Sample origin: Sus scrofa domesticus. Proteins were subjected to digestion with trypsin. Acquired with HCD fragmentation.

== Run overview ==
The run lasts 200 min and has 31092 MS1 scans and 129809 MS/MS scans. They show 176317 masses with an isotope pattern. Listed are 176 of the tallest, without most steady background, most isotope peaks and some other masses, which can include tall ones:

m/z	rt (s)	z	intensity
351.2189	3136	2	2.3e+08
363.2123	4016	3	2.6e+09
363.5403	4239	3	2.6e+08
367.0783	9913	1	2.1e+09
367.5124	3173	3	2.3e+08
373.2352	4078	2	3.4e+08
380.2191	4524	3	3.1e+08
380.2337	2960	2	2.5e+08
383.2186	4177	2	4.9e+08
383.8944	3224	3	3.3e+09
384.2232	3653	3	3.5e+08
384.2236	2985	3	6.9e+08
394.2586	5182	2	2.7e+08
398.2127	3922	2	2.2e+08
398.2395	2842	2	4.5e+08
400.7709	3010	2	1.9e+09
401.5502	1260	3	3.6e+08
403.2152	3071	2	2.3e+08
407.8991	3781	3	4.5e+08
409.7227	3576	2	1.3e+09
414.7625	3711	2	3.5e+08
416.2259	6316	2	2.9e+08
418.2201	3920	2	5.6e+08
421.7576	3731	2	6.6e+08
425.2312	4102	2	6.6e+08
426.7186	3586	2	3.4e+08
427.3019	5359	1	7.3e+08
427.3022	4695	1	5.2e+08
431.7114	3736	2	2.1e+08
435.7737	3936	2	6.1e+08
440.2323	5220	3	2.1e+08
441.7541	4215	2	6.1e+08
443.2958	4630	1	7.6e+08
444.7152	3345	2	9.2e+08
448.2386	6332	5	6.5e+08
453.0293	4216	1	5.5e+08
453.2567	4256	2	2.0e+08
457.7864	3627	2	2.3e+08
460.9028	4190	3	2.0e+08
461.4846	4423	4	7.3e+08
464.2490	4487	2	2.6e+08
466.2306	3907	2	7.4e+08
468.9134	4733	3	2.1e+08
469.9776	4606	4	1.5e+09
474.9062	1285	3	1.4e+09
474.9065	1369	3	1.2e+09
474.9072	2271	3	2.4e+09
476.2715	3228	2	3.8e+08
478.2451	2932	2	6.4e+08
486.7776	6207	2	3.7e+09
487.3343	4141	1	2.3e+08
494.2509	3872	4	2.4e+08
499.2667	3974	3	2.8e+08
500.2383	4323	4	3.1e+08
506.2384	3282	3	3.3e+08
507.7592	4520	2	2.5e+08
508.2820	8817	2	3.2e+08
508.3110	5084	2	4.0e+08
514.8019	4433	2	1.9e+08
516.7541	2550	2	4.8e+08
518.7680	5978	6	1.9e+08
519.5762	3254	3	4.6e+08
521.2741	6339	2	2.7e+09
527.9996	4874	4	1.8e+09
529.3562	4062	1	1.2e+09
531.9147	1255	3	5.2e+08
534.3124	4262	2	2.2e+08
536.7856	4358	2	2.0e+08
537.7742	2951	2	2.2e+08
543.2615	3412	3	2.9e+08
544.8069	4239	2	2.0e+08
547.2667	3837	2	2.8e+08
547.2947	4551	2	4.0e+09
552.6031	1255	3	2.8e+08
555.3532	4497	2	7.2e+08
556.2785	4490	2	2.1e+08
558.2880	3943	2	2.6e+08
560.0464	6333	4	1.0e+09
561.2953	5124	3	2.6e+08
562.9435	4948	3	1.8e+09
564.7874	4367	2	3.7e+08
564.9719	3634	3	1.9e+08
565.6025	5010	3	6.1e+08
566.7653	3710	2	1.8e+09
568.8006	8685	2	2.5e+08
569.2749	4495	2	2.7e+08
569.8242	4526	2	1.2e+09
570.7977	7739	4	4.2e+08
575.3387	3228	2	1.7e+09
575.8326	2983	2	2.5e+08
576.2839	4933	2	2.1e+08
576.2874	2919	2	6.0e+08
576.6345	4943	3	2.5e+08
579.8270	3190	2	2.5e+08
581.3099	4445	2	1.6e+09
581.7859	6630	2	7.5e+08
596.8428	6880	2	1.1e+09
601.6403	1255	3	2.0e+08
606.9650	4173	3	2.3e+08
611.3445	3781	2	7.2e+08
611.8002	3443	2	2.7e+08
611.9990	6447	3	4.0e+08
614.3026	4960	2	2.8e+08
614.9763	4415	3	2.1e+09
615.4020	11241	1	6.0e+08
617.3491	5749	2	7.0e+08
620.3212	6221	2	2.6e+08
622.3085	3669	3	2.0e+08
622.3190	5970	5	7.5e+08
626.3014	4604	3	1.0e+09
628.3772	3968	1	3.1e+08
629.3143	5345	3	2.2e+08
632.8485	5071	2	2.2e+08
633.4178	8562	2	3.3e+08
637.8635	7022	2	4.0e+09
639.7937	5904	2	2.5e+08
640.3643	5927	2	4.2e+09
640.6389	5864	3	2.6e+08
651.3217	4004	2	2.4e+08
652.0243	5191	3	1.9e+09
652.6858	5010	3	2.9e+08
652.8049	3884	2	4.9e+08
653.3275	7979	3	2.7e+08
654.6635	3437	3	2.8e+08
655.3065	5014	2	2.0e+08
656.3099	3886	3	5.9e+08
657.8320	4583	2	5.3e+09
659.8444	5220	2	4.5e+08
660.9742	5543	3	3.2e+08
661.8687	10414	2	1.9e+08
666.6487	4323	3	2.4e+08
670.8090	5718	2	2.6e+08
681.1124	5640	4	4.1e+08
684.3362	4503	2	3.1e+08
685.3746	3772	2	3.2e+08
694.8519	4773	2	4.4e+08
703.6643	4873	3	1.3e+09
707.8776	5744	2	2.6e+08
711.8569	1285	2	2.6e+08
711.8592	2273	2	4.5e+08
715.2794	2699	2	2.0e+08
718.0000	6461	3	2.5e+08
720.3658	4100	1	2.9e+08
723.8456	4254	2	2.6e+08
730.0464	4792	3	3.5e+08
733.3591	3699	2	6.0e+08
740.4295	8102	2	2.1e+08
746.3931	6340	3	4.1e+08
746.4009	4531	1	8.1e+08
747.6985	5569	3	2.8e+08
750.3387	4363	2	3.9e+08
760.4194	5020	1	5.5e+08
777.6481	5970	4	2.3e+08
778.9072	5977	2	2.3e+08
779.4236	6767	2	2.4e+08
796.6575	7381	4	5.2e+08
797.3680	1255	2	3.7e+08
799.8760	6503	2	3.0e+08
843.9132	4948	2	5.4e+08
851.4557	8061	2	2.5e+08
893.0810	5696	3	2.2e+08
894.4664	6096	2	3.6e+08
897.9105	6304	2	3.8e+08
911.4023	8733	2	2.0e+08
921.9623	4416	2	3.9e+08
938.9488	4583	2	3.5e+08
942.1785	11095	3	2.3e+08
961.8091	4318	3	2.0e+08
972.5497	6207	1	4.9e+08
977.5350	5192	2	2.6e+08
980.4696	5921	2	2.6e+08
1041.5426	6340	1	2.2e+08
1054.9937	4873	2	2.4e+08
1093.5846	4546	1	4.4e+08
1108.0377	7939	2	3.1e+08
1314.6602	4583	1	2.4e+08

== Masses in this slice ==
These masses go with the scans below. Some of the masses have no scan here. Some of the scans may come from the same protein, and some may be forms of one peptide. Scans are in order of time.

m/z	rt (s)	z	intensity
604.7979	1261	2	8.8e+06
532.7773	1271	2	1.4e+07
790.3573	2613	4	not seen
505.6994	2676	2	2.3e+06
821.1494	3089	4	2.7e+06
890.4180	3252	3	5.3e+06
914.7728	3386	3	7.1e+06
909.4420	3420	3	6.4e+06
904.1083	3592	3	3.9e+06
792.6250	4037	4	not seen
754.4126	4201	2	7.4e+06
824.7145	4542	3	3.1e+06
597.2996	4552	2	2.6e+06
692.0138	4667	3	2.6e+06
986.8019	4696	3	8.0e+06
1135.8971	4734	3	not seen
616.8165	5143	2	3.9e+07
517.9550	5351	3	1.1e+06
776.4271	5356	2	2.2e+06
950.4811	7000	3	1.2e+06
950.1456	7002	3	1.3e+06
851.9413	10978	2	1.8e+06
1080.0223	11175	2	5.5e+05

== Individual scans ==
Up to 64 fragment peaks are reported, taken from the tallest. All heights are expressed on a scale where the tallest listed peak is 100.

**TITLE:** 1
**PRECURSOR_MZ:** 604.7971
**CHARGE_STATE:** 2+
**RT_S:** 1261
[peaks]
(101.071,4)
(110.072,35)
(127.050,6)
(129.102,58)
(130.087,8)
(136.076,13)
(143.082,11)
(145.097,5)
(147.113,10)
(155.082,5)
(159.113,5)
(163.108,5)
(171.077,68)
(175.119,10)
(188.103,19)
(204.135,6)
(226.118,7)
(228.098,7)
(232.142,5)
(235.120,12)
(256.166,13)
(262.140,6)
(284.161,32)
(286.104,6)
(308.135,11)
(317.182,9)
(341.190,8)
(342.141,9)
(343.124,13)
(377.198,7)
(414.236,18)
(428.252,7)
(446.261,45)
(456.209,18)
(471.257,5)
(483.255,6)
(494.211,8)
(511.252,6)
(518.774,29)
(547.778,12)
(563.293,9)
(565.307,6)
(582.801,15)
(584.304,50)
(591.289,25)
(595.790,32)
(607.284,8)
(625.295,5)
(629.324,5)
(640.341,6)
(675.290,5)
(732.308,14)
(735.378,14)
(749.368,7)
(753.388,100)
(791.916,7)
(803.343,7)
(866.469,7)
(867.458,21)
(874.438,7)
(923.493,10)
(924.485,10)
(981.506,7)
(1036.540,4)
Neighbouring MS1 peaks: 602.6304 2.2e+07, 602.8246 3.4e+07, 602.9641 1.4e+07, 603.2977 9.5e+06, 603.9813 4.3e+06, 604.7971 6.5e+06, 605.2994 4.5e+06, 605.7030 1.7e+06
What each peak is: 129.102 (y1-H2O), 584.304 (y6), 595.790 (precursor-H2O++), 284.161 (P[Oxidation]GL internal), 867.458 (y9), 414.236 (y4), 547.778 (y12++), 924.485 (y10), 147.113 (y1), 342.141 (b5), 317.182 (y3), 130.087 (y1-NH3), 607.284 (b8-H2O), 228.098 (b3), 981.506 (y11), 204.135 (y2), 511.252 (P[Oxidation]GGP[Oxidation]GL internal), 471.257 (y5), 625.295 (b8)
Proposed peptides:
1) GGP[Oxidation]GGP[Oxidation]GLP[Oxidation]GPP[Oxidation]GK	fair, 75%
Protein: Collagen type III alpha 1 chain (COL3A1, A0A8D2BLC3), if the peptide is right

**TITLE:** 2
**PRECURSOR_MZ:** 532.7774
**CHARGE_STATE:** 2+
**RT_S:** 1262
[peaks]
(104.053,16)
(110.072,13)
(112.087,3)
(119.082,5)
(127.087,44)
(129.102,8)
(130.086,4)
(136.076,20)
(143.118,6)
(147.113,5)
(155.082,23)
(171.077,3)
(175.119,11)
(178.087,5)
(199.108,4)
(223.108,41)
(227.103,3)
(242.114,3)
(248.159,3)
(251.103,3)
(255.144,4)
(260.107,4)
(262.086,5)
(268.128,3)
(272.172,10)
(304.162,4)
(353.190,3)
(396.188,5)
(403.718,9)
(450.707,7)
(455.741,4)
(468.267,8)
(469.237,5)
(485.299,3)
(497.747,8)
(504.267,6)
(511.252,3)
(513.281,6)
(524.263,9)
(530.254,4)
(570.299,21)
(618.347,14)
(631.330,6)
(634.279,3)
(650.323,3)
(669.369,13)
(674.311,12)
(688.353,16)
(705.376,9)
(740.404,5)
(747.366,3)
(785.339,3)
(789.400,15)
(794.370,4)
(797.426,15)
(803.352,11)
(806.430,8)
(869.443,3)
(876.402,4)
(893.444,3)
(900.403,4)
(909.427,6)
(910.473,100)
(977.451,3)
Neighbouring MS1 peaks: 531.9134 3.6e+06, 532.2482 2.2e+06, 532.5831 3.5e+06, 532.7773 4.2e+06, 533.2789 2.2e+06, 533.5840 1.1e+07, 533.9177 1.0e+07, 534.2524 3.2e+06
What each peak is: 910.473 (y10), 127.087 (a2), 155.082 (b2), 570.299 (y6), 797.426 (y9), 669.369 (y7), 175.119 (y1), 272.172 (y2), 524.263 (precursor-NH3++), 504.267 (y11++), 513.281 (y5), 740.404 (y8), 396.188 (b5), 455.741 (y10++), 255.144 (y2-NH3), 171.077 (P[Oxidation]G internal), 268.128 (b3), 112.087 (immonium R-NH3), 242.114 (P[Oxidation]GA internal), 893.444 (y10-NH3)
Proposed peptides:
1) GPP[Oxidation]GAVGPSGPR	good, 90%
Protein: Collagen type III alpha 1 chain (COL3A1, A0A8D2BLC3)

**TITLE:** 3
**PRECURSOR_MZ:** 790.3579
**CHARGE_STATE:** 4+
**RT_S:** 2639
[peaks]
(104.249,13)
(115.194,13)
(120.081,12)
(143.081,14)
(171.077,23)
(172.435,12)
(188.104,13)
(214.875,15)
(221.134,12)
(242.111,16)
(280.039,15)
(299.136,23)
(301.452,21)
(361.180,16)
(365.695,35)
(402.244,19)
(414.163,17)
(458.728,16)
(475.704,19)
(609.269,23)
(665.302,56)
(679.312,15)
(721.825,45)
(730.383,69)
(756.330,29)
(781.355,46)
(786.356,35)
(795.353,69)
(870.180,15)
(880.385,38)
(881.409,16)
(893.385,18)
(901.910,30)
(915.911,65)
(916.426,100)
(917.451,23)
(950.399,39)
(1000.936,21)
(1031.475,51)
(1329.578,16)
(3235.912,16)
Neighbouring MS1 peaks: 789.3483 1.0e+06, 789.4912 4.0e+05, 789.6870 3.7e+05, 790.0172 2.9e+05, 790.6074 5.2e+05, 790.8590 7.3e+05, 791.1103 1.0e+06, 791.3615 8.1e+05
What each peak is: 795.353 (b17++), 730.383 (y7), 915.911 (b20++), 721.825 (b16++), 950.399 (b10), 880.385 (b19++), 365.695 (y7++), 786.356 (b17-H2O++), 756.330 (b8), 609.269 (b13++), 171.077 (GP[Oxidation] internal), 299.136 (P[Oxidation]GQ internal), 1000.936 (b22++), 475.704 (b10++), 893.385 (b9), 414.163 (b5), 242.111 (P[Oxidation]GA internal), 458.728 (y9++), 361.180 (y3), 143.081 (GP[Oxidation]-CO internal), 120.081 (immonium F)
Proposed peptides:
1) GGP[Oxidation]GERGEHGPP[Oxidation]GPAGFP[Oxidation]GAP[Oxidation]GQNGEP[Oxidation]GAKGER	speculative, 35%
Protein: Collagen type III alpha 1 chain (COL3A1, A0A8D2BLC3), if the peptide is right

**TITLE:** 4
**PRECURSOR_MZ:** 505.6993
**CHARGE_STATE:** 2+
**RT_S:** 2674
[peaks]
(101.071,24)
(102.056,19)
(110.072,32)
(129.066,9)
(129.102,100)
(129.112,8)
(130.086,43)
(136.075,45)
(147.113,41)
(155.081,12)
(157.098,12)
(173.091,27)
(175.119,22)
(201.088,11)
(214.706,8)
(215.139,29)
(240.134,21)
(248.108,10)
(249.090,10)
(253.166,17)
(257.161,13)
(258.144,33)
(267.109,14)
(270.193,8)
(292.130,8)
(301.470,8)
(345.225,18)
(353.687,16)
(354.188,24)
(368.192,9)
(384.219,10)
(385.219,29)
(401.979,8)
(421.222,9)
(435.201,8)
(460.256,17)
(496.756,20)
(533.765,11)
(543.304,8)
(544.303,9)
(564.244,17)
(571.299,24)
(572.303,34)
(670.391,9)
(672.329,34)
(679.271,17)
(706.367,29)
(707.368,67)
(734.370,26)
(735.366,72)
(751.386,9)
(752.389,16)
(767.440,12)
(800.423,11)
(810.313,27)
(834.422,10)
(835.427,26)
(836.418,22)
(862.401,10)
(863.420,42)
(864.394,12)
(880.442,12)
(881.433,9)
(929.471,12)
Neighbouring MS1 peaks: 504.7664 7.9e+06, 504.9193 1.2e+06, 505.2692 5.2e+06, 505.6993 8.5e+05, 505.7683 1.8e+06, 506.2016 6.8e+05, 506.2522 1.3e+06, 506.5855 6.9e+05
What each peak is: 173.091 (a2), 810.313 (y6), 175.119 (y1), 102.056 (immonium E), 564.244 (y4), 679.271 (y5), 201.088 (b2), 435.201 (y3), 129.112 (immonium R)
Proposed peptides:
1) AEMDEMER	good, 90%
Protein: Protein diaphanous homolog 1 (DIAPH1, A0A8D0W1I3)

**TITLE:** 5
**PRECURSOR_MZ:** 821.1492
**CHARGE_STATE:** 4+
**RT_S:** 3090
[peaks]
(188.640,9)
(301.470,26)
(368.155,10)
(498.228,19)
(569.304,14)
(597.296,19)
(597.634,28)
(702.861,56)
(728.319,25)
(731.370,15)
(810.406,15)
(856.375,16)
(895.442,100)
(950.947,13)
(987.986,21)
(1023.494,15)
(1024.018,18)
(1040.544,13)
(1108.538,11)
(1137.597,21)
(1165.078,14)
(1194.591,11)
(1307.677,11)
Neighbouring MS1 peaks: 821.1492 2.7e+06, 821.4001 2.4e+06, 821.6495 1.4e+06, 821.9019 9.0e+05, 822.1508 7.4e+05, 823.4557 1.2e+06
What each peak is: 895.442 (y19++), 702.861 (y14++), 597.634 (y19+++ isotope), 1137.597 (y11), 987.986 (y21++), 597.296 (y19+++), 856.375 (b10), 1023.494 (y22++), 810.406 (y17++), 731.370 (y15++), 1165.078 (y25++), 569.304 (y11++), 1040.544 (y10), 950.947 (y20-NH3++), 1108.538 (y24++), 1307.677 (y13)
Proposed peptides:
1) GAP[Oxidation]GEKGEGGPP[Oxidation]GIAGQP[Oxidation]GGTGPP[Oxidation]GPP[Oxidation]GPQGVKGER	speculative, 35%
Protein: Collagen type III alpha 1 chain (COL3A1, A0A8D2BLC3), if the peptide is right

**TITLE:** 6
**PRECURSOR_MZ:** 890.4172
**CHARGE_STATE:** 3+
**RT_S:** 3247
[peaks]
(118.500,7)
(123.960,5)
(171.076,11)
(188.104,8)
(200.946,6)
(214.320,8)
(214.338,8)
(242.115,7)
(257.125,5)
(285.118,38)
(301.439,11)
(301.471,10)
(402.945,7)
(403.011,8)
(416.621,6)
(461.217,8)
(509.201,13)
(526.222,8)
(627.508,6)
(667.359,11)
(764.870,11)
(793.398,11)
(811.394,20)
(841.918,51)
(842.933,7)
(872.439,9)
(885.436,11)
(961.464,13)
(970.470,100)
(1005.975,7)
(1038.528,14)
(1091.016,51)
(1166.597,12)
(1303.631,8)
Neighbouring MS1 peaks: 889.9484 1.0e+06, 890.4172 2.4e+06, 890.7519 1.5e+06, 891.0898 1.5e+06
What each peak is: 970.470 (y22++), 1091.016 (y25++), 841.918 (y19++), 285.118 (P[Oxidation]GN internal), 811.394 (y9), 1038.528 (y12), 961.464 (y22-H2O++), 1166.597 (y13), 764.870 (y17++), 793.398 (y18++), 667.359 (y7), 885.436 (y20++), 171.076 (P[Oxidation]G internal), 526.222 (P[Oxidation]GNP[Oxidation]GA internal), 1303.631 (y14), 1005.975 (y23++), 257.125 (QGA internal)
Proposed peptides:
1) GFP[Oxidation]GNP[Oxidation]GAP[Oxidation]GSPGPAGHQGAVGSP[Oxidation]GPAGPR	speculative, 30%
Protein: Collagen type III alpha 1 chain (COL3A1, A0A8D2BLC3), if the peptide is right

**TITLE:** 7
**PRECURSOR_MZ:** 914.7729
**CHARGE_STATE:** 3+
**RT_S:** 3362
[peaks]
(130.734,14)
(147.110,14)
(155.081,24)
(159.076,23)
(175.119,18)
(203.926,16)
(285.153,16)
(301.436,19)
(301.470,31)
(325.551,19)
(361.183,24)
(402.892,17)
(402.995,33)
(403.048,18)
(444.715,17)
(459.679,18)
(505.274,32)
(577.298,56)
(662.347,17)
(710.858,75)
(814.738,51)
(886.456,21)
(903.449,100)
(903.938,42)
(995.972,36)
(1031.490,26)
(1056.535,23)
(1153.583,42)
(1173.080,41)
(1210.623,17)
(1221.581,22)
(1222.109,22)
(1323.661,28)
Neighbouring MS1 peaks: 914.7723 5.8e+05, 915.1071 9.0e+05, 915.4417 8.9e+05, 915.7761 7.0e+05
What each peak is: 903.449 (y19++), 710.858 (y14++), 577.298 (y11++), 1153.583 (y11), 1173.080 (y25++), 995.972 (y21++), 1323.661 (y13), 1031.490 (y22++), 155.081 (GP internal), 361.183 (y3), 1056.535 (y10), 159.076 (a2), 1221.581 (y26++), 886.456 (y8), 175.119 (y1), 1210.623 (y12), 662.347 (y13++), 285.153 (QGV internal)
Proposed peptides:
1) GEGGPP[Oxidation]GIAGQP[Oxidation]GGTGPP[Oxidation]GPP[Oxidation]GP[Oxidation]QGVKGER	speculative, 35%
Protein: Collagen type III alpha 1 chain (COL3A1, A0A8D2BLC3), if the peptide is right

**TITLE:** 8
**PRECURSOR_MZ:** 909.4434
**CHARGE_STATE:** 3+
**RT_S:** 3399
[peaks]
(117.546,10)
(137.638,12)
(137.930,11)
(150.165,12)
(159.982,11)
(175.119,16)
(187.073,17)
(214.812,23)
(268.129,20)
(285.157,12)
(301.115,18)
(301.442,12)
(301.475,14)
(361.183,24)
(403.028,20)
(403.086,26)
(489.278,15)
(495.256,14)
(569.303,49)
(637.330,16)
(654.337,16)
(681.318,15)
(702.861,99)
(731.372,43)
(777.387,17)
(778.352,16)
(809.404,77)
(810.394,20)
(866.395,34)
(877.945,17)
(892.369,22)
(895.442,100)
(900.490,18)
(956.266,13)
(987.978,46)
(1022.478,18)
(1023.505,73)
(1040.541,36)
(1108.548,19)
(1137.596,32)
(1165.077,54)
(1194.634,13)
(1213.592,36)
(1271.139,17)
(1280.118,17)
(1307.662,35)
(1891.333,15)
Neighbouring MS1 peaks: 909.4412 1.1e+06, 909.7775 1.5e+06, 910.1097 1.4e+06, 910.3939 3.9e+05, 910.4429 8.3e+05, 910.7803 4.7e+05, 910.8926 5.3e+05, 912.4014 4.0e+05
What each peak is: 895.442 (y19++), 702.861 (y14++), 1023.505 (y22++), 1165.077 (y25++), 569.303 (y11++), 987.978 (y21++), 731.372 (y15++), 1213.592 (y26++), 1040.541 (y10), 1307.662 (y13), 1137.596 (y11), 361.183 (y3), 268.129 (GPP[Oxidation] internal), 1108.548 (y24++), 301.115 (b4), 187.073 (b2), 654.337 (y13++), 175.119 (y1), 681.318 (b8), 489.278 (y4), 1194.634 (y12), 285.157 (QGV internal)
Proposed peptides:
1) GEGGPP[Oxidation]GIAGQP[Oxidation]GGTGPP[Oxidation]GPP[Oxidation]GPQGVKGER	fair, 70%
Protein: Collagen type III alpha 1 chain (COL3A1, A0A8D2BLC3), if the peptide is right

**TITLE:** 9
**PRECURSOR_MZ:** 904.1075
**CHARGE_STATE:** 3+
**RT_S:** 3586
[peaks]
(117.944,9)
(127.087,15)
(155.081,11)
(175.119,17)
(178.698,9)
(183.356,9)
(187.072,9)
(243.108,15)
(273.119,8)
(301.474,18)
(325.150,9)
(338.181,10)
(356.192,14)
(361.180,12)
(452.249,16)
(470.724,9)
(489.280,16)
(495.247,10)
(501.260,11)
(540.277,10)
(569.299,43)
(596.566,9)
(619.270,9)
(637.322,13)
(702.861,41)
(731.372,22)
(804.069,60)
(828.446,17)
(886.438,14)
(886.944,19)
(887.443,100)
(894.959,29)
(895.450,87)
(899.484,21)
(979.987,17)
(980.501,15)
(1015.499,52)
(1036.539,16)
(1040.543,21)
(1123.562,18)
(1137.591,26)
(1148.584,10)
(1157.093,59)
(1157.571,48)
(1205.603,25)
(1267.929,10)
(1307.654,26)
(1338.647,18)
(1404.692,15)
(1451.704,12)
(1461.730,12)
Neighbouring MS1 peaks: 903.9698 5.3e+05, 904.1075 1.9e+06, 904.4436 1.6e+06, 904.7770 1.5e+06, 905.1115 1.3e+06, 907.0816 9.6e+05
What each peak is: 887.443 (y19++), 1157.093 (y25++), 1015.499 (y22++), 569.299 (y11++), 702.861 (y14++), 1137.591 (y11), 1307.654 (y13), 1205.603 (y26++), 731.372 (y15++), 1040.543 (y10), 175.119 (y1), 979.987 (y21++), 489.280 (y4), 452.249 (PP[Oxidation]GIA internal), 1404.692 (y14), 127.087 (GP-CO internal), 1461.730 (y15), 361.180 (y3), 155.081 (GP internal), 540.277 (P[Oxidation]GIAGQ internal), 1148.584 (y25-NH3++), 325.150 (GGPP[Oxidation] internal), 187.072 (b2), 273.119 (GGTG internal)
Proposed peptides:
1) GEGGPP[Oxidation]GIAGQPGGTGPP[Oxidation]GPP[Oxidation]GPQGVKGER	speculative, 35%
Protein: Collagen type III alpha 1 chain (COL3A1, A0A8D2BLC3), if the peptide is right

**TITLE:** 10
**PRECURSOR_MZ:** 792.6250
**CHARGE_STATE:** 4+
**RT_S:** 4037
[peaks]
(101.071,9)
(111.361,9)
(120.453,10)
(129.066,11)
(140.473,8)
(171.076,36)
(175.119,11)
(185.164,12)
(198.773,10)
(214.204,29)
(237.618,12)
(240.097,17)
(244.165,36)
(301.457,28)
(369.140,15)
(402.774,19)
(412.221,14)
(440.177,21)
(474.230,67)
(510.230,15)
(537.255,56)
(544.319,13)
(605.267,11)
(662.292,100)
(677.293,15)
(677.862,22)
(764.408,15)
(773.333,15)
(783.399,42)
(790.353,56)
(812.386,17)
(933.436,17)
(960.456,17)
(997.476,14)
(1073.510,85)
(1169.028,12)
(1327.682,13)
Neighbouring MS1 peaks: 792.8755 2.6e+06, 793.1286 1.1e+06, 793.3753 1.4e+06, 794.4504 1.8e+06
What each peak is: 662.292 (y6), 1073.510 (y10), 474.230 (y4), 790.353 (y7), 537.255 (y10++), 171.076 (GP[Oxidation] internal), 933.436 (b23++), 960.456 (y9), 510.230 (b7), 773.333 (y7-NH3), 997.476 (b25++), 412.221 (P[Oxidation]GLQ internal), 237.618 (y4++), 175.119 (y1), 605.267 (y5), 129.066 (GA internal), 101.071 (immonium Q)
Proposed peptides:
1) GGAGP[Oxidation]PGP[Oxidation]EGGKGPAGPP[Oxidation]GPPGAAGTP[Oxidation]GLQGMP[Oxidation]GER	speculative, 5%
2) GGAGPP[Oxidation]GP[Oxidation]EGGKGP[Oxidation]AGPPGPPGAAGTP[Oxidation]GLQGMP[Oxidation]GER	speculative, 5%
3) GGAGP[Oxidation]PGP[Oxidation]EGGKGPAGPPGPP[Oxidation]GAAGTP[Oxidation]GLQGMP[Oxidation]GER	speculative, 5%
4) GGAGP[Oxidation]PGPEGGKGP[Oxidation]AGPP[Oxidation]GPPGAAGTP[Oxidation]GLQGMP[Oxidation]GER	speculative, 5%
The peaks do not settle the modification site.
Protein: Collagen type III alpha 1 chain (COL3A1, A0A8D2BLC3), if the peptide is right

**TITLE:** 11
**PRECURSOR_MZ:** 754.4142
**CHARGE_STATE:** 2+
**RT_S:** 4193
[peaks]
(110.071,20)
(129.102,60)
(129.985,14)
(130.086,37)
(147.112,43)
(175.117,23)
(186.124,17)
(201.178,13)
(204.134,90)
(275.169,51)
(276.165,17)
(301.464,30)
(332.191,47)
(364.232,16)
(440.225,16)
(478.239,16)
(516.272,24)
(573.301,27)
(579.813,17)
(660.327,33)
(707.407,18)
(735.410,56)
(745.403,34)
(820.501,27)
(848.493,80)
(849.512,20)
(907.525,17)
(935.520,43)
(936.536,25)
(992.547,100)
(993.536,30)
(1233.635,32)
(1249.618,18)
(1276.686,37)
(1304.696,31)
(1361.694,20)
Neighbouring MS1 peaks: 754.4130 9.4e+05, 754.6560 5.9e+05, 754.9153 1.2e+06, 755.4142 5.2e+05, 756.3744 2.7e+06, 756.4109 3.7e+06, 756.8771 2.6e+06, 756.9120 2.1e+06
What each peak is: 992.547 (b10), 204.134 (y2), 848.493 (b8), 129.102 (y1-H2O), 735.410 (b7), 275.169 (y3), 332.191 (y4), 935.520 (b9), 147.112 (y1), 130.086 (y1-NH3), 1276.686 (a14), 745.403 (precursor-H2O++), 660.327 (y8), 1233.635 (b13), 1304.696 (b14), 820.501 (a8), 573.301 (y7), 516.272 (y6), 1361.694 (b15), 186.124 (y2-H2O), 907.525 (a9), 579.813 (b12-H2O++), 440.225 (b4)
Proposed peptides:
1) [Acetyl]-GSPRPVVLSGPSGAGK	fair, 80%
Protein: Guanylate kinase (GUK1, P31006), if the peptide is right

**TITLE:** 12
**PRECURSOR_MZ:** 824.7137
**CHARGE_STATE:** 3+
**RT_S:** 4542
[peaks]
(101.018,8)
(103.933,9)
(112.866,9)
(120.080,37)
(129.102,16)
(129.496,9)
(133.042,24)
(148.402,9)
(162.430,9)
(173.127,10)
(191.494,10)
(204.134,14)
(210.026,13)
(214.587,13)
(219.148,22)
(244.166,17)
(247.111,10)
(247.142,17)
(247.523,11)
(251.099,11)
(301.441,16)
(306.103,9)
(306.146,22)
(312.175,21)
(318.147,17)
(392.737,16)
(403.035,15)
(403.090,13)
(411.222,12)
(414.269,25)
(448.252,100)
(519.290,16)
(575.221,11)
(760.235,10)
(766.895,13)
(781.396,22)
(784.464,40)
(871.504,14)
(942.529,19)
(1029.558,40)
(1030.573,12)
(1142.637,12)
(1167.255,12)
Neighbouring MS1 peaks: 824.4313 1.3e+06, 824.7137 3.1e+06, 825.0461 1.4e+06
What each peak is: 784.464 (y7), 1029.558 (y10), 120.080 (immonium F), 133.042 (immonium C(cam)), 219.148 (a2), 942.529 (y9), 247.142 (b2), 392.737 (y7++), 129.102 (y1-H2O), 871.504 (y8), 766.895 (y14++), 1142.637 (y11)
Proposed peptides:
1) VFC[Carbamidomethyl]NMETGETC[Carbamidomethyl]ISASPSTVPRK isolated at M+1	fair, 65%
2) VFC[Carbamidomethyl]N[Deamidated]METGETC[Carbamidomethyl]ISASPSTVPRK	speculative, 25%
Either deamidation, or the instrument picked a heavier isotope.
Protein: Collagen type III alpha 1 chain (COL3A1, A0A8D2BLC3)

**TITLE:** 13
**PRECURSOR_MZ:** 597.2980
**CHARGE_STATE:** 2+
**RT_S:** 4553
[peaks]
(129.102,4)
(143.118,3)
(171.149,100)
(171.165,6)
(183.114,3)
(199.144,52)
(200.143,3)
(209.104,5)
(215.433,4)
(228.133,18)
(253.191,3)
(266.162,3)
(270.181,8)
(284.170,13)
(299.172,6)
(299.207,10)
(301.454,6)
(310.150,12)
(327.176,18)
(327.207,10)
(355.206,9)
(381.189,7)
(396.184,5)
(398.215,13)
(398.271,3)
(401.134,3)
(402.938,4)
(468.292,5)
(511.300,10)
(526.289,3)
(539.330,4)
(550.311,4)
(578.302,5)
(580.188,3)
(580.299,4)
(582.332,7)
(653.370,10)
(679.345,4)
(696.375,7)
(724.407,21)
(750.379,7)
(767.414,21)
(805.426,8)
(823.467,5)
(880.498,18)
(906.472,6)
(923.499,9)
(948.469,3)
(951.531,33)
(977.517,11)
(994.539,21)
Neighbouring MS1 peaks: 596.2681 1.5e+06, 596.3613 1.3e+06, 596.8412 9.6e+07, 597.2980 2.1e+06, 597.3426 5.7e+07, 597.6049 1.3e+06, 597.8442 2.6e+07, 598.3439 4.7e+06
What each peak is: 284.170 (y2), 750.379 (b8), 129.102 (y1-H2O), 266.162 (y2-H2O), 526.289 (b6), 200.143 (b2), 183.114 (b2-NH3)
Proposed peptides:
1) KAPGATSHC[Carbamidomethyl]HK	good, 90%
Protein: Tetraspanin (TSPAN14, A0A8D2A356)

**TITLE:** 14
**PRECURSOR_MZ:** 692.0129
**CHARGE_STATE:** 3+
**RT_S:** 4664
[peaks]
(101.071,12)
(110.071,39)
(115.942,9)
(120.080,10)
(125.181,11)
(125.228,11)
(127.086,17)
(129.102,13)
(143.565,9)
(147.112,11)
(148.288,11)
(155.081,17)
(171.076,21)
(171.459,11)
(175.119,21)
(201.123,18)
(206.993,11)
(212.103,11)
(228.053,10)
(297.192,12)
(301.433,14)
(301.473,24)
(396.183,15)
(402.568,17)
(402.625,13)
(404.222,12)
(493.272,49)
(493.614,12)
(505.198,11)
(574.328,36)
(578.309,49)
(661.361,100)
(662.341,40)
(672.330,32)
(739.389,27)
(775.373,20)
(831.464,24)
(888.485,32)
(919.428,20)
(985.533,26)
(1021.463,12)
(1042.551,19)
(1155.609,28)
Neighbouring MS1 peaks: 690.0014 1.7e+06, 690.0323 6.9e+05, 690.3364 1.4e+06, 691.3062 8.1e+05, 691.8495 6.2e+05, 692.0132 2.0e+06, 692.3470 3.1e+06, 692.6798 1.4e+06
What each peak is: 661.361 (y7), 578.309 (y13++), 493.272 (y11++), 574.328 (y6), 888.485 (y10), 1155.609 (y13), 739.389 (y17++), 985.533 (y11), 831.464 (y9), 171.076 (P[Oxidation]G internal), 175.119 (y1), 919.428 (b11), 1042.551 (y12), 201.123 (IS internal), 127.086 (GP-CO internal), 155.081 (GP internal), 396.183 (P[Oxidation]GPQ internal), 101.071 (immonium Q), 404.222 (y4), 212.103 (GPG internal)
Proposed peptides:
1) GSP[Oxidation]GPQGPPGAP[Oxidation]GPGGISGITGAR	speculative, 30%
Protein: Collagen type III alpha 1 chain (COL3A1, A0A8D2BLC3), if the peptide is right

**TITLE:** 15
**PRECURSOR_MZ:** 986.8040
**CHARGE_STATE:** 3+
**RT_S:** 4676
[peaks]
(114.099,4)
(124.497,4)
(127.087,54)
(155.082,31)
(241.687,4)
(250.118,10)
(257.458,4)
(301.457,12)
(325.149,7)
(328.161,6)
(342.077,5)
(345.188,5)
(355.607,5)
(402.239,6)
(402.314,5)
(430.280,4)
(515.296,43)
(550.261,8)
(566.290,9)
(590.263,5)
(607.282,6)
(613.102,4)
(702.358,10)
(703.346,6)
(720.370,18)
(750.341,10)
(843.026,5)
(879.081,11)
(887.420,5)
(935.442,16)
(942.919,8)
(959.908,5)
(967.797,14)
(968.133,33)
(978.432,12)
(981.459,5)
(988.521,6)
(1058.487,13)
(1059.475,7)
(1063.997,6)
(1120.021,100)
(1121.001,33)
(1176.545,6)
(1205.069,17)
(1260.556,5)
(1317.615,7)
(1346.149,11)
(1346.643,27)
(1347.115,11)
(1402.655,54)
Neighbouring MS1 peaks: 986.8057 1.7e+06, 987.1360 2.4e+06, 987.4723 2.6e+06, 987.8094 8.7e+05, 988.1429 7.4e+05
What each peak is: 1120.021 (y24++), 127.087 (a2), 1402.655 (y30++), 515.296 (y5), 968.133 (y31+++ isotope), 155.082 (b2), 1346.643 (y29++ isotope), 720.370 (b8), 1205.069 (y26++), 935.442 (y30+++), 967.797 (y31+++), 1058.487 (y11), 978.432 (y21++), 1346.149 (y29++), 250.118 (b3-H2O), 750.341 (y15++), 702.358 (b8-H2O), 566.290 (P[Oxidation]GPQGL internal), 550.261 (b6), 942.919 (y20++), 1317.615 (y28++), 325.149 (b4), 1176.545 (y25++), 607.282 (b7), 328.161 (y3-NH3), 703.346 (b8-NH3), 887.420 (y9), 590.263 (b7-NH3), 345.188 (y3)
Proposed peptides:
1) GPP[Oxidation]GPQGLP[Oxidation]GLAGAAGEP[Oxidation]GRDGNP[Oxidation]GSDGLP[Oxidation]GR	tentative, 40%
Protein: Collagen type III alpha 1 chain (COL3A1, A0A8D2BLC3), if the peptide is right

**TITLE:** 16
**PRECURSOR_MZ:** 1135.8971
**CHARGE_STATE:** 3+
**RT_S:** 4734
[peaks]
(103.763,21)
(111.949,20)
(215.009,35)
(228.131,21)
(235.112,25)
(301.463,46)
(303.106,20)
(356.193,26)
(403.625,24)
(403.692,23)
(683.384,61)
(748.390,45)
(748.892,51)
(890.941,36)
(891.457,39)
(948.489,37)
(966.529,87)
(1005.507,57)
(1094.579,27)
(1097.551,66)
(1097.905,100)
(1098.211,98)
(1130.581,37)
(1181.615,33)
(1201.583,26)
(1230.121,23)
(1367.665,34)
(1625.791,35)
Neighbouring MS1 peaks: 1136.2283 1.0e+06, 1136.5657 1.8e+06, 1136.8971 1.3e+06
What each peak is: 966.529 (y10), 1097.551 (y36+++), 683.384 (y7), 1005.507 (b11), 748.892 (y16++ isotope), 748.390 (y16++), 948.489 (b10), 890.941 (y19++), 1625.791 (b18), 1367.665 (y15), 1181.615 (y13), 1094.579 (y12)
Proposed peptides:
1) DGPRGPTGPIGPP[Oxidation]GPAGQP[Oxidation]GDKGESGAP[Oxidation]GLP[Oxidation]GIAGPR	speculative, 35%
Protein: Collagen type III alpha 1 chain (COL3A1, A0A8D2BLC3), if the peptide is right

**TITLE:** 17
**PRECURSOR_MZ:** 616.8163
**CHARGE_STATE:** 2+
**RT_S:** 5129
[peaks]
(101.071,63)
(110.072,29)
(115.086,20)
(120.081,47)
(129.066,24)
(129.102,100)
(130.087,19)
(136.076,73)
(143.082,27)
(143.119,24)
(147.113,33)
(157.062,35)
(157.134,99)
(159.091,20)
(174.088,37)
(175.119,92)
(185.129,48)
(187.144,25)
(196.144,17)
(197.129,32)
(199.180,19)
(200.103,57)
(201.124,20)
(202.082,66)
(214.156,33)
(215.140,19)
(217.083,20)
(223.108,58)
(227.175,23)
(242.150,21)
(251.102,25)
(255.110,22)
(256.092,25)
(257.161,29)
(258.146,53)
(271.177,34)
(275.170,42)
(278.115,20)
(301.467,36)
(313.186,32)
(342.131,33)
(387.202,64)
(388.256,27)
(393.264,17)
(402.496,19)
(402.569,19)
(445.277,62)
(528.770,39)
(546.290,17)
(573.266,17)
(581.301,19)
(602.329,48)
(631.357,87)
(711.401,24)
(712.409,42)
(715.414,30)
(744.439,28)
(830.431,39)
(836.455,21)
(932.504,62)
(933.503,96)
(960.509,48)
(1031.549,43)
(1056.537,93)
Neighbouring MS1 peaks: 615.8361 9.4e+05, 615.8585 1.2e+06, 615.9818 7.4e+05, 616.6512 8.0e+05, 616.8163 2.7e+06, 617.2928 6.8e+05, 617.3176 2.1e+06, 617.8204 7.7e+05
What each peak is: 129.102 (y1-H2O), 631.357 (y5), 202.082 (b2), 101.071 (immonium Q), 445.277 (y4), 258.146 (y2-NH3), 960.509 (y8), 1031.549 (y9), 275.170 (y2), 174.088 (a2), 147.113 (y1), 257.161 (y2-H2O), 744.439 (y6), 388.256 (y3), 256.092 (b3-NH3), 255.110 (b3-H2O), 159.091 (immonium W), 130.087 (y1-NH3)
Proposed peptides:
1) NSADTLWGIQK	firm, 99%
Protein: L-lactate dehydrogenase B chain (LDHB, P00336)

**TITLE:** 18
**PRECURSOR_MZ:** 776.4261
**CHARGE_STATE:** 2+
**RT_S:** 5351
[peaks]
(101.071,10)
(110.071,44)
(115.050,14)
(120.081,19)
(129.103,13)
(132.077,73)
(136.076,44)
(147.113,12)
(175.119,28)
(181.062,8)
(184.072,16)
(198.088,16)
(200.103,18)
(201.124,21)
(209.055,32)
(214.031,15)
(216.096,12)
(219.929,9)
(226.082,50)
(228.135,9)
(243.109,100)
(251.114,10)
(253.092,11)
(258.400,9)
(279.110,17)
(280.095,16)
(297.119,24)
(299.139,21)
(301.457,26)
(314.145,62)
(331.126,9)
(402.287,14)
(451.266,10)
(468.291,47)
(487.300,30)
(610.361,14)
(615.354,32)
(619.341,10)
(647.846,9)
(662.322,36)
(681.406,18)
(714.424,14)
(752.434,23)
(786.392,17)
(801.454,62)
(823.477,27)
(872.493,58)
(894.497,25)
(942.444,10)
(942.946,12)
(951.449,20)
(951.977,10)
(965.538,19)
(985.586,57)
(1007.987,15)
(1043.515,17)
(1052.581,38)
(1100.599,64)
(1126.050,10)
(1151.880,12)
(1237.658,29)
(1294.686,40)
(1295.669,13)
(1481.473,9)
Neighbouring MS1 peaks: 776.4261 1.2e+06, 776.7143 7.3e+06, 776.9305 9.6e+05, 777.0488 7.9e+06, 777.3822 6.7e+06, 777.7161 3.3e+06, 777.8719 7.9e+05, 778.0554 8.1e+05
What each peak is: 468.291 (y4), 1052.581 (y12), 175.119 (y1), 823.477 (y9), 752.434 (y8), 201.124 (a2), 965.538 (y11), 681.406 (y7), 610.361 (y6), 451.266 (y4-NH3)
Proposed peptides:
1) EVASLSAAAAAAAPPVR	firm, 99%
Protein: Protein diaphanous homolog 1 (DIAPH1, A0A8D0W1I3)
Looks chimeric with: NQALNTDNYGHDLASVQALQR (3+), giving 243.109 (b2), 314.145 (b3), 487.300 (y4), 615.354 (y5), 714.424 (y6), 801.454 (y7), 872.493 (y8), 1100.599 (y10), 1237.658 (y11), 1294.686 (y12)

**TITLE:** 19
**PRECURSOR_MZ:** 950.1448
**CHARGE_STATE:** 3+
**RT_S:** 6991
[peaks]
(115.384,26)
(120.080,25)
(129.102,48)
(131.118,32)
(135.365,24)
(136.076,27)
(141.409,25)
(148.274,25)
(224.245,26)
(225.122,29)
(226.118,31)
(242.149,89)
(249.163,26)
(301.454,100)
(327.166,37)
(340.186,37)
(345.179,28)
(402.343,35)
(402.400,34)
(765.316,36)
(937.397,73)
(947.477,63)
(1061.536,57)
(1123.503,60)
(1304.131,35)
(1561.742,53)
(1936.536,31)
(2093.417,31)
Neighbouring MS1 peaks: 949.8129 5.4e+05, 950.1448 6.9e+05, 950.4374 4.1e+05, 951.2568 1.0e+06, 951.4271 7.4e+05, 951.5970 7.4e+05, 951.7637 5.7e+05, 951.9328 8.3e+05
What each peak is: 242.149 (b2), 937.397 (y8), 1123.503 (y10), 1561.742 (y14), 340.186 (PEI internal), 765.316 (y6), 225.122 (b2-NH3), 120.080 (immonium F)
Proposed peptides:
1) LQFGEQVENIKPEIVSVTAAC[Carbamidomethyl]EETR isolated at M+1	tentative, 50%
2) LQFGEQVEN[Deamidated]IKPEIVSVTAAC[Carbamidomethyl]EETR	speculative, 10%
Either deamidation, or the instrument picked a heavier isotope.
Protein: Protein diaphanous homolog 1 (DIAPH1, A0A8D0W1I3), if the peptide is right

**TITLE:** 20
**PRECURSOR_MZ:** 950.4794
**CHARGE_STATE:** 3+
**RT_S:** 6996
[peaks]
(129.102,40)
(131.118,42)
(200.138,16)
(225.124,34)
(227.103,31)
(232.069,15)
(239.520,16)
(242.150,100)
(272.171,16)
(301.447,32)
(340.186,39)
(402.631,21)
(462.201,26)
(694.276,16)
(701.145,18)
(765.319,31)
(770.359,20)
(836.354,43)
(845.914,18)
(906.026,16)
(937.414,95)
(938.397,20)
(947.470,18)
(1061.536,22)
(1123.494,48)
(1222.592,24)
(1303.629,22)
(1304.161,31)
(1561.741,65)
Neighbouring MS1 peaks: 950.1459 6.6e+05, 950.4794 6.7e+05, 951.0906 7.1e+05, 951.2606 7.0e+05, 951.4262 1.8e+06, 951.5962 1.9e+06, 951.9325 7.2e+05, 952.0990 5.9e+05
What each peak is: 242.150 (b2), 937.414 (y8), 1561.741 (y14), 1123.494 (y10), 836.354 (y7), 340.186 (PEI internal), 225.124 (b2-NH3), 765.319 (y6), 227.103 (PE internal), 1222.592 (y11), 1303.629 (y23++), 694.276 (y5)
Proposed peptides:
1) LQFGEQVENIKPEIVSVTAAC[Carbamidomethyl]EETR isolated at M+2	good, 90%
Protein: Protein diaphanous homolog 1 (DIAPH1, A0A8D0W1I3)

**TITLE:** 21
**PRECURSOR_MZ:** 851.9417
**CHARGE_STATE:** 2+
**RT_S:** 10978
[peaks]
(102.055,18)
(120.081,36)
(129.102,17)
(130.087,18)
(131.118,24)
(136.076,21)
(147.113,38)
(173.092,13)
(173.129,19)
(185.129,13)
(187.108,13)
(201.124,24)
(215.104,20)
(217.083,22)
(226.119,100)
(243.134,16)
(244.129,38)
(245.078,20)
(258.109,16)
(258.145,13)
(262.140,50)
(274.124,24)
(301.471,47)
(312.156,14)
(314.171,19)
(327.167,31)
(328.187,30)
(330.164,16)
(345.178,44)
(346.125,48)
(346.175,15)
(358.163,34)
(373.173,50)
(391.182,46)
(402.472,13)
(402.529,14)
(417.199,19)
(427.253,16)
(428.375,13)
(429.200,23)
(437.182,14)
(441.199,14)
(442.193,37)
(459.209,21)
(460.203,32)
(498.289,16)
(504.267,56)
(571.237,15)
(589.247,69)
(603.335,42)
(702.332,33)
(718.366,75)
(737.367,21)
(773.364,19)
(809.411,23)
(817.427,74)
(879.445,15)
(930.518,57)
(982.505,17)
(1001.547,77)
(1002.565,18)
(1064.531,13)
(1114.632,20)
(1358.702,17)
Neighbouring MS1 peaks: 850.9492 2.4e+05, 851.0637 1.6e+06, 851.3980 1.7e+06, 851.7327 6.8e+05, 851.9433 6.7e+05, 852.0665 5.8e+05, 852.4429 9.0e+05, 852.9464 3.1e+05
What each peak is: 226.119 (b2-H2O), 1001.547 (y9), 718.366 (y6), 817.427 (y7), 589.247 (b5), 930.518 (y8), 504.267 (y4), 262.140 (y2), 373.173 (y3-H2O), 346.125 (TDE internal), 391.182 (y3), 345.178 (b3), 603.335 (y5), 244.129 (b2), 147.113 (y1), 442.193 (b4-H2O), 358.163 (DEL internal), 702.332 (b6), 460.203 (b4), 327.167 (b3-H2O), 328.187 (LVD internal), 429.200 (DELA internal), 217.083 (TD internal), 459.209 (LTDE internal), 1114.632 (y10), 215.104 (VD internal), 245.078 (DE internal), 773.364 (b7), 314.171 (ELA internal), 102.055 (immonium E), 130.087 (y1-NH3), 129.102 (y1-H2O), 1358.702 (y12), 427.253 (ELAL internal), 243.134 (EL internal), 330.164 (LTD internal), 571.237 (b5-H2O), 312.156 (LTD-H2O internal), 185.129 (LA internal), 187.108 (VD-CO internal)
Proposed peptides:
1) [Carbamyl]-SLTDELALVDVLEDK	good, 90%
Protein: L-lactate dehydrogenase B chain (LDHB, P00336)

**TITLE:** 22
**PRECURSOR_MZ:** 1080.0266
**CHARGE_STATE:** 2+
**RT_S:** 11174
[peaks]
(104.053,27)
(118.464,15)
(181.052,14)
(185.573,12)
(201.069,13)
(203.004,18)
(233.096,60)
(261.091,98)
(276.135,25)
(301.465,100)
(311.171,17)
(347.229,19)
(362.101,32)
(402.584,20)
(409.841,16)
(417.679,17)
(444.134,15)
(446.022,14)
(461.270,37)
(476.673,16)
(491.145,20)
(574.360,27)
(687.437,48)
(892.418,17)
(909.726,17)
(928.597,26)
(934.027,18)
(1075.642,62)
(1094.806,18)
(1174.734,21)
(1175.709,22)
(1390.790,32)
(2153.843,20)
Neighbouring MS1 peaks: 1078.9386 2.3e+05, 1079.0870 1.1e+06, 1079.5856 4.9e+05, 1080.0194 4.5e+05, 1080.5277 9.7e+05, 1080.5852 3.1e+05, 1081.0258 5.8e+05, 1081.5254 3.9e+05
What each peak is: 261.091 (b2), 1075.642 (y9), 233.096 (a2), 687.437 (y6), 461.270 (y4), 1390.790 (y12), 362.101 (MDD internal), 574.360 (y5), 104.053 (immonium M), 928.597 (y8), 276.135 (FQ internal), 1174.734 (y10), 491.145 (EMDD internal), 347.229 (y3)
Proposed peptides:
1) MEMDDFSEVFQILLNTVK	firm, 99%
Protein: Protein diaphanous homolog 1 (DIAPH1, A0A8D0W1I3)

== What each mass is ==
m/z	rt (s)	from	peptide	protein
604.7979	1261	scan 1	GGP[Oxidation]GGP[Oxidation]GLP[Oxidation]GPP[Oxidation]GK (uncertain)	COL3A1, if the peptide is right
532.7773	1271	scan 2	GPP[Oxidation]GAVGPSGPR	COL3A1
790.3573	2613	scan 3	GGP[Oxidation]GERGEHGPP[Oxidation]GPAGFP[Oxidation]GAP[Oxidation]GQNGEP[Oxidation]GAKGER (only a guess)	COL3A1, if the peptide is right
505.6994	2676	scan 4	AEMDEMER	DIAPH1
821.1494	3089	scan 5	GAP[Oxidation]GEKGEGGPP[Oxidation]GIAGQP[Oxidation]GGTGPP[Oxidation]GPP[Oxidation]GPQGVKGER (only a guess)	COL3A1, if the peptide is right
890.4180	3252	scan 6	GFP[Oxidation]GNP[Oxidation]GAP[Oxidation]GSPGPAGHQGAVGSP[Oxidation]GPAGPR (only a guess)	COL3A1, if the peptide is right
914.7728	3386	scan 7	GEGGPP[Oxidation]GIAGQP[Oxidation]GGTGPP[Oxidation]GPP[Oxidation]GP[Oxidation]QGVKGER (only a guess)	COL3A1, if the peptide is right
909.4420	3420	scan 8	GEGGPP[Oxidation]GIAGQP[Oxidation]GGTGPP[Oxidation]GPP[Oxidation]GPQGVKGER (uncertain)	COL3A1, if the peptide is right
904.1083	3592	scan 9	GEGGPP[Oxidation]GIAGQPGGTGPP[Oxidation]GPP[Oxidation]GPQGVKGER (only a guess)	COL3A1, if the peptide is right
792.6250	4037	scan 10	GGAGP[Oxidation]PGP[Oxidation]EGGKGPAGPP[Oxidation]GPPGAAGTP[Oxidation]GLQGMP[Oxidation]GER (only a guess)	COL3A1, if the peptide is right
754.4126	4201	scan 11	[Acetyl]-GSPRPVVLSGPSGAGK (uncertain)	GUK1, if the peptide is right
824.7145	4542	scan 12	VFC[Carbamidomethyl]NMETGETC[Carbamidomethyl]ISASPSTVPRK isolated at M+1 (uncertain)	COL3A1
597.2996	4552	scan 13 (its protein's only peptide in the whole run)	KAPGATSHC[Carbamidomethyl]HK	TSPAN14 (rests on one peptide)
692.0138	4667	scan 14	GSP[Oxidation]GPQGPPGAP[Oxidation]GPGGISGITGAR (only a guess)	COL3A1, if the peptide is right
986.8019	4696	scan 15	GPP[Oxidation]GPQGLP[Oxidation]GLAGAAGEP[Oxidation]GRDGNP[Oxidation]GSDGLP[Oxidation]GR (only a guess)	COL3A1, if the peptide is right
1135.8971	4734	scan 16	DGPRGPTGPIGPP[Oxidation]GPAGQP[Oxidation]GDKGESGAP[Oxidation]GLP[Oxidation]GIAGPR (only a guess)	COL3A1, if the peptide is right
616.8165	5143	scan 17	NSADTLWGIQK	LDHB
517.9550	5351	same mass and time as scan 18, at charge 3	EVASLSAAAAAAAPPVR	DIAPH1
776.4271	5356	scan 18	EVASLSAAAAAAAPPVR	DIAPH1
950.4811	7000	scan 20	LQFGEQVENIKPEIVSVTAAC[Carbamidomethyl]EETR isolated at M+2	DIAPH1
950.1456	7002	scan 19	LQFGEQVENIKPEIVSVTAAC[Carbamidomethyl]EETR isolated at M+1 (only a guess)	DIAPH1, if the peptide is right
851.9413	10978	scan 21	[Carbamyl]-SLTDELALVDVLEDK	LDHB
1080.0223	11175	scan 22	MEMDDFSEVFQILLNTVK	DIAPH1

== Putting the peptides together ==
- Scans 2 and 12: 2 peptides of Collagen type III alpha 1 chain (COL3A1, A0A8D2BLC3). These scans cover residues 690-701 and 1297-1318 of its 1471 residues. Scans 1, 3, 5, 6, 7, 8, 9, 10, 14, 15 and 16 may belong here too.
- Scans 4, 18, 20 and 22: 4 peptides of Protein diaphanous homolog 1 (DIAPH1, A0A8D0W1I3). These scans cover residues 287-294, 385-402, 561-577 and 938-962 of its 1262 residues. Scan 19 may belong here too.
- Scans 17 and 21: 2 peptides of L-lactate dehydrogenase B chain (LDHB, P00336). These scans cover residues 44-58 and 319-329 of its 334 residues.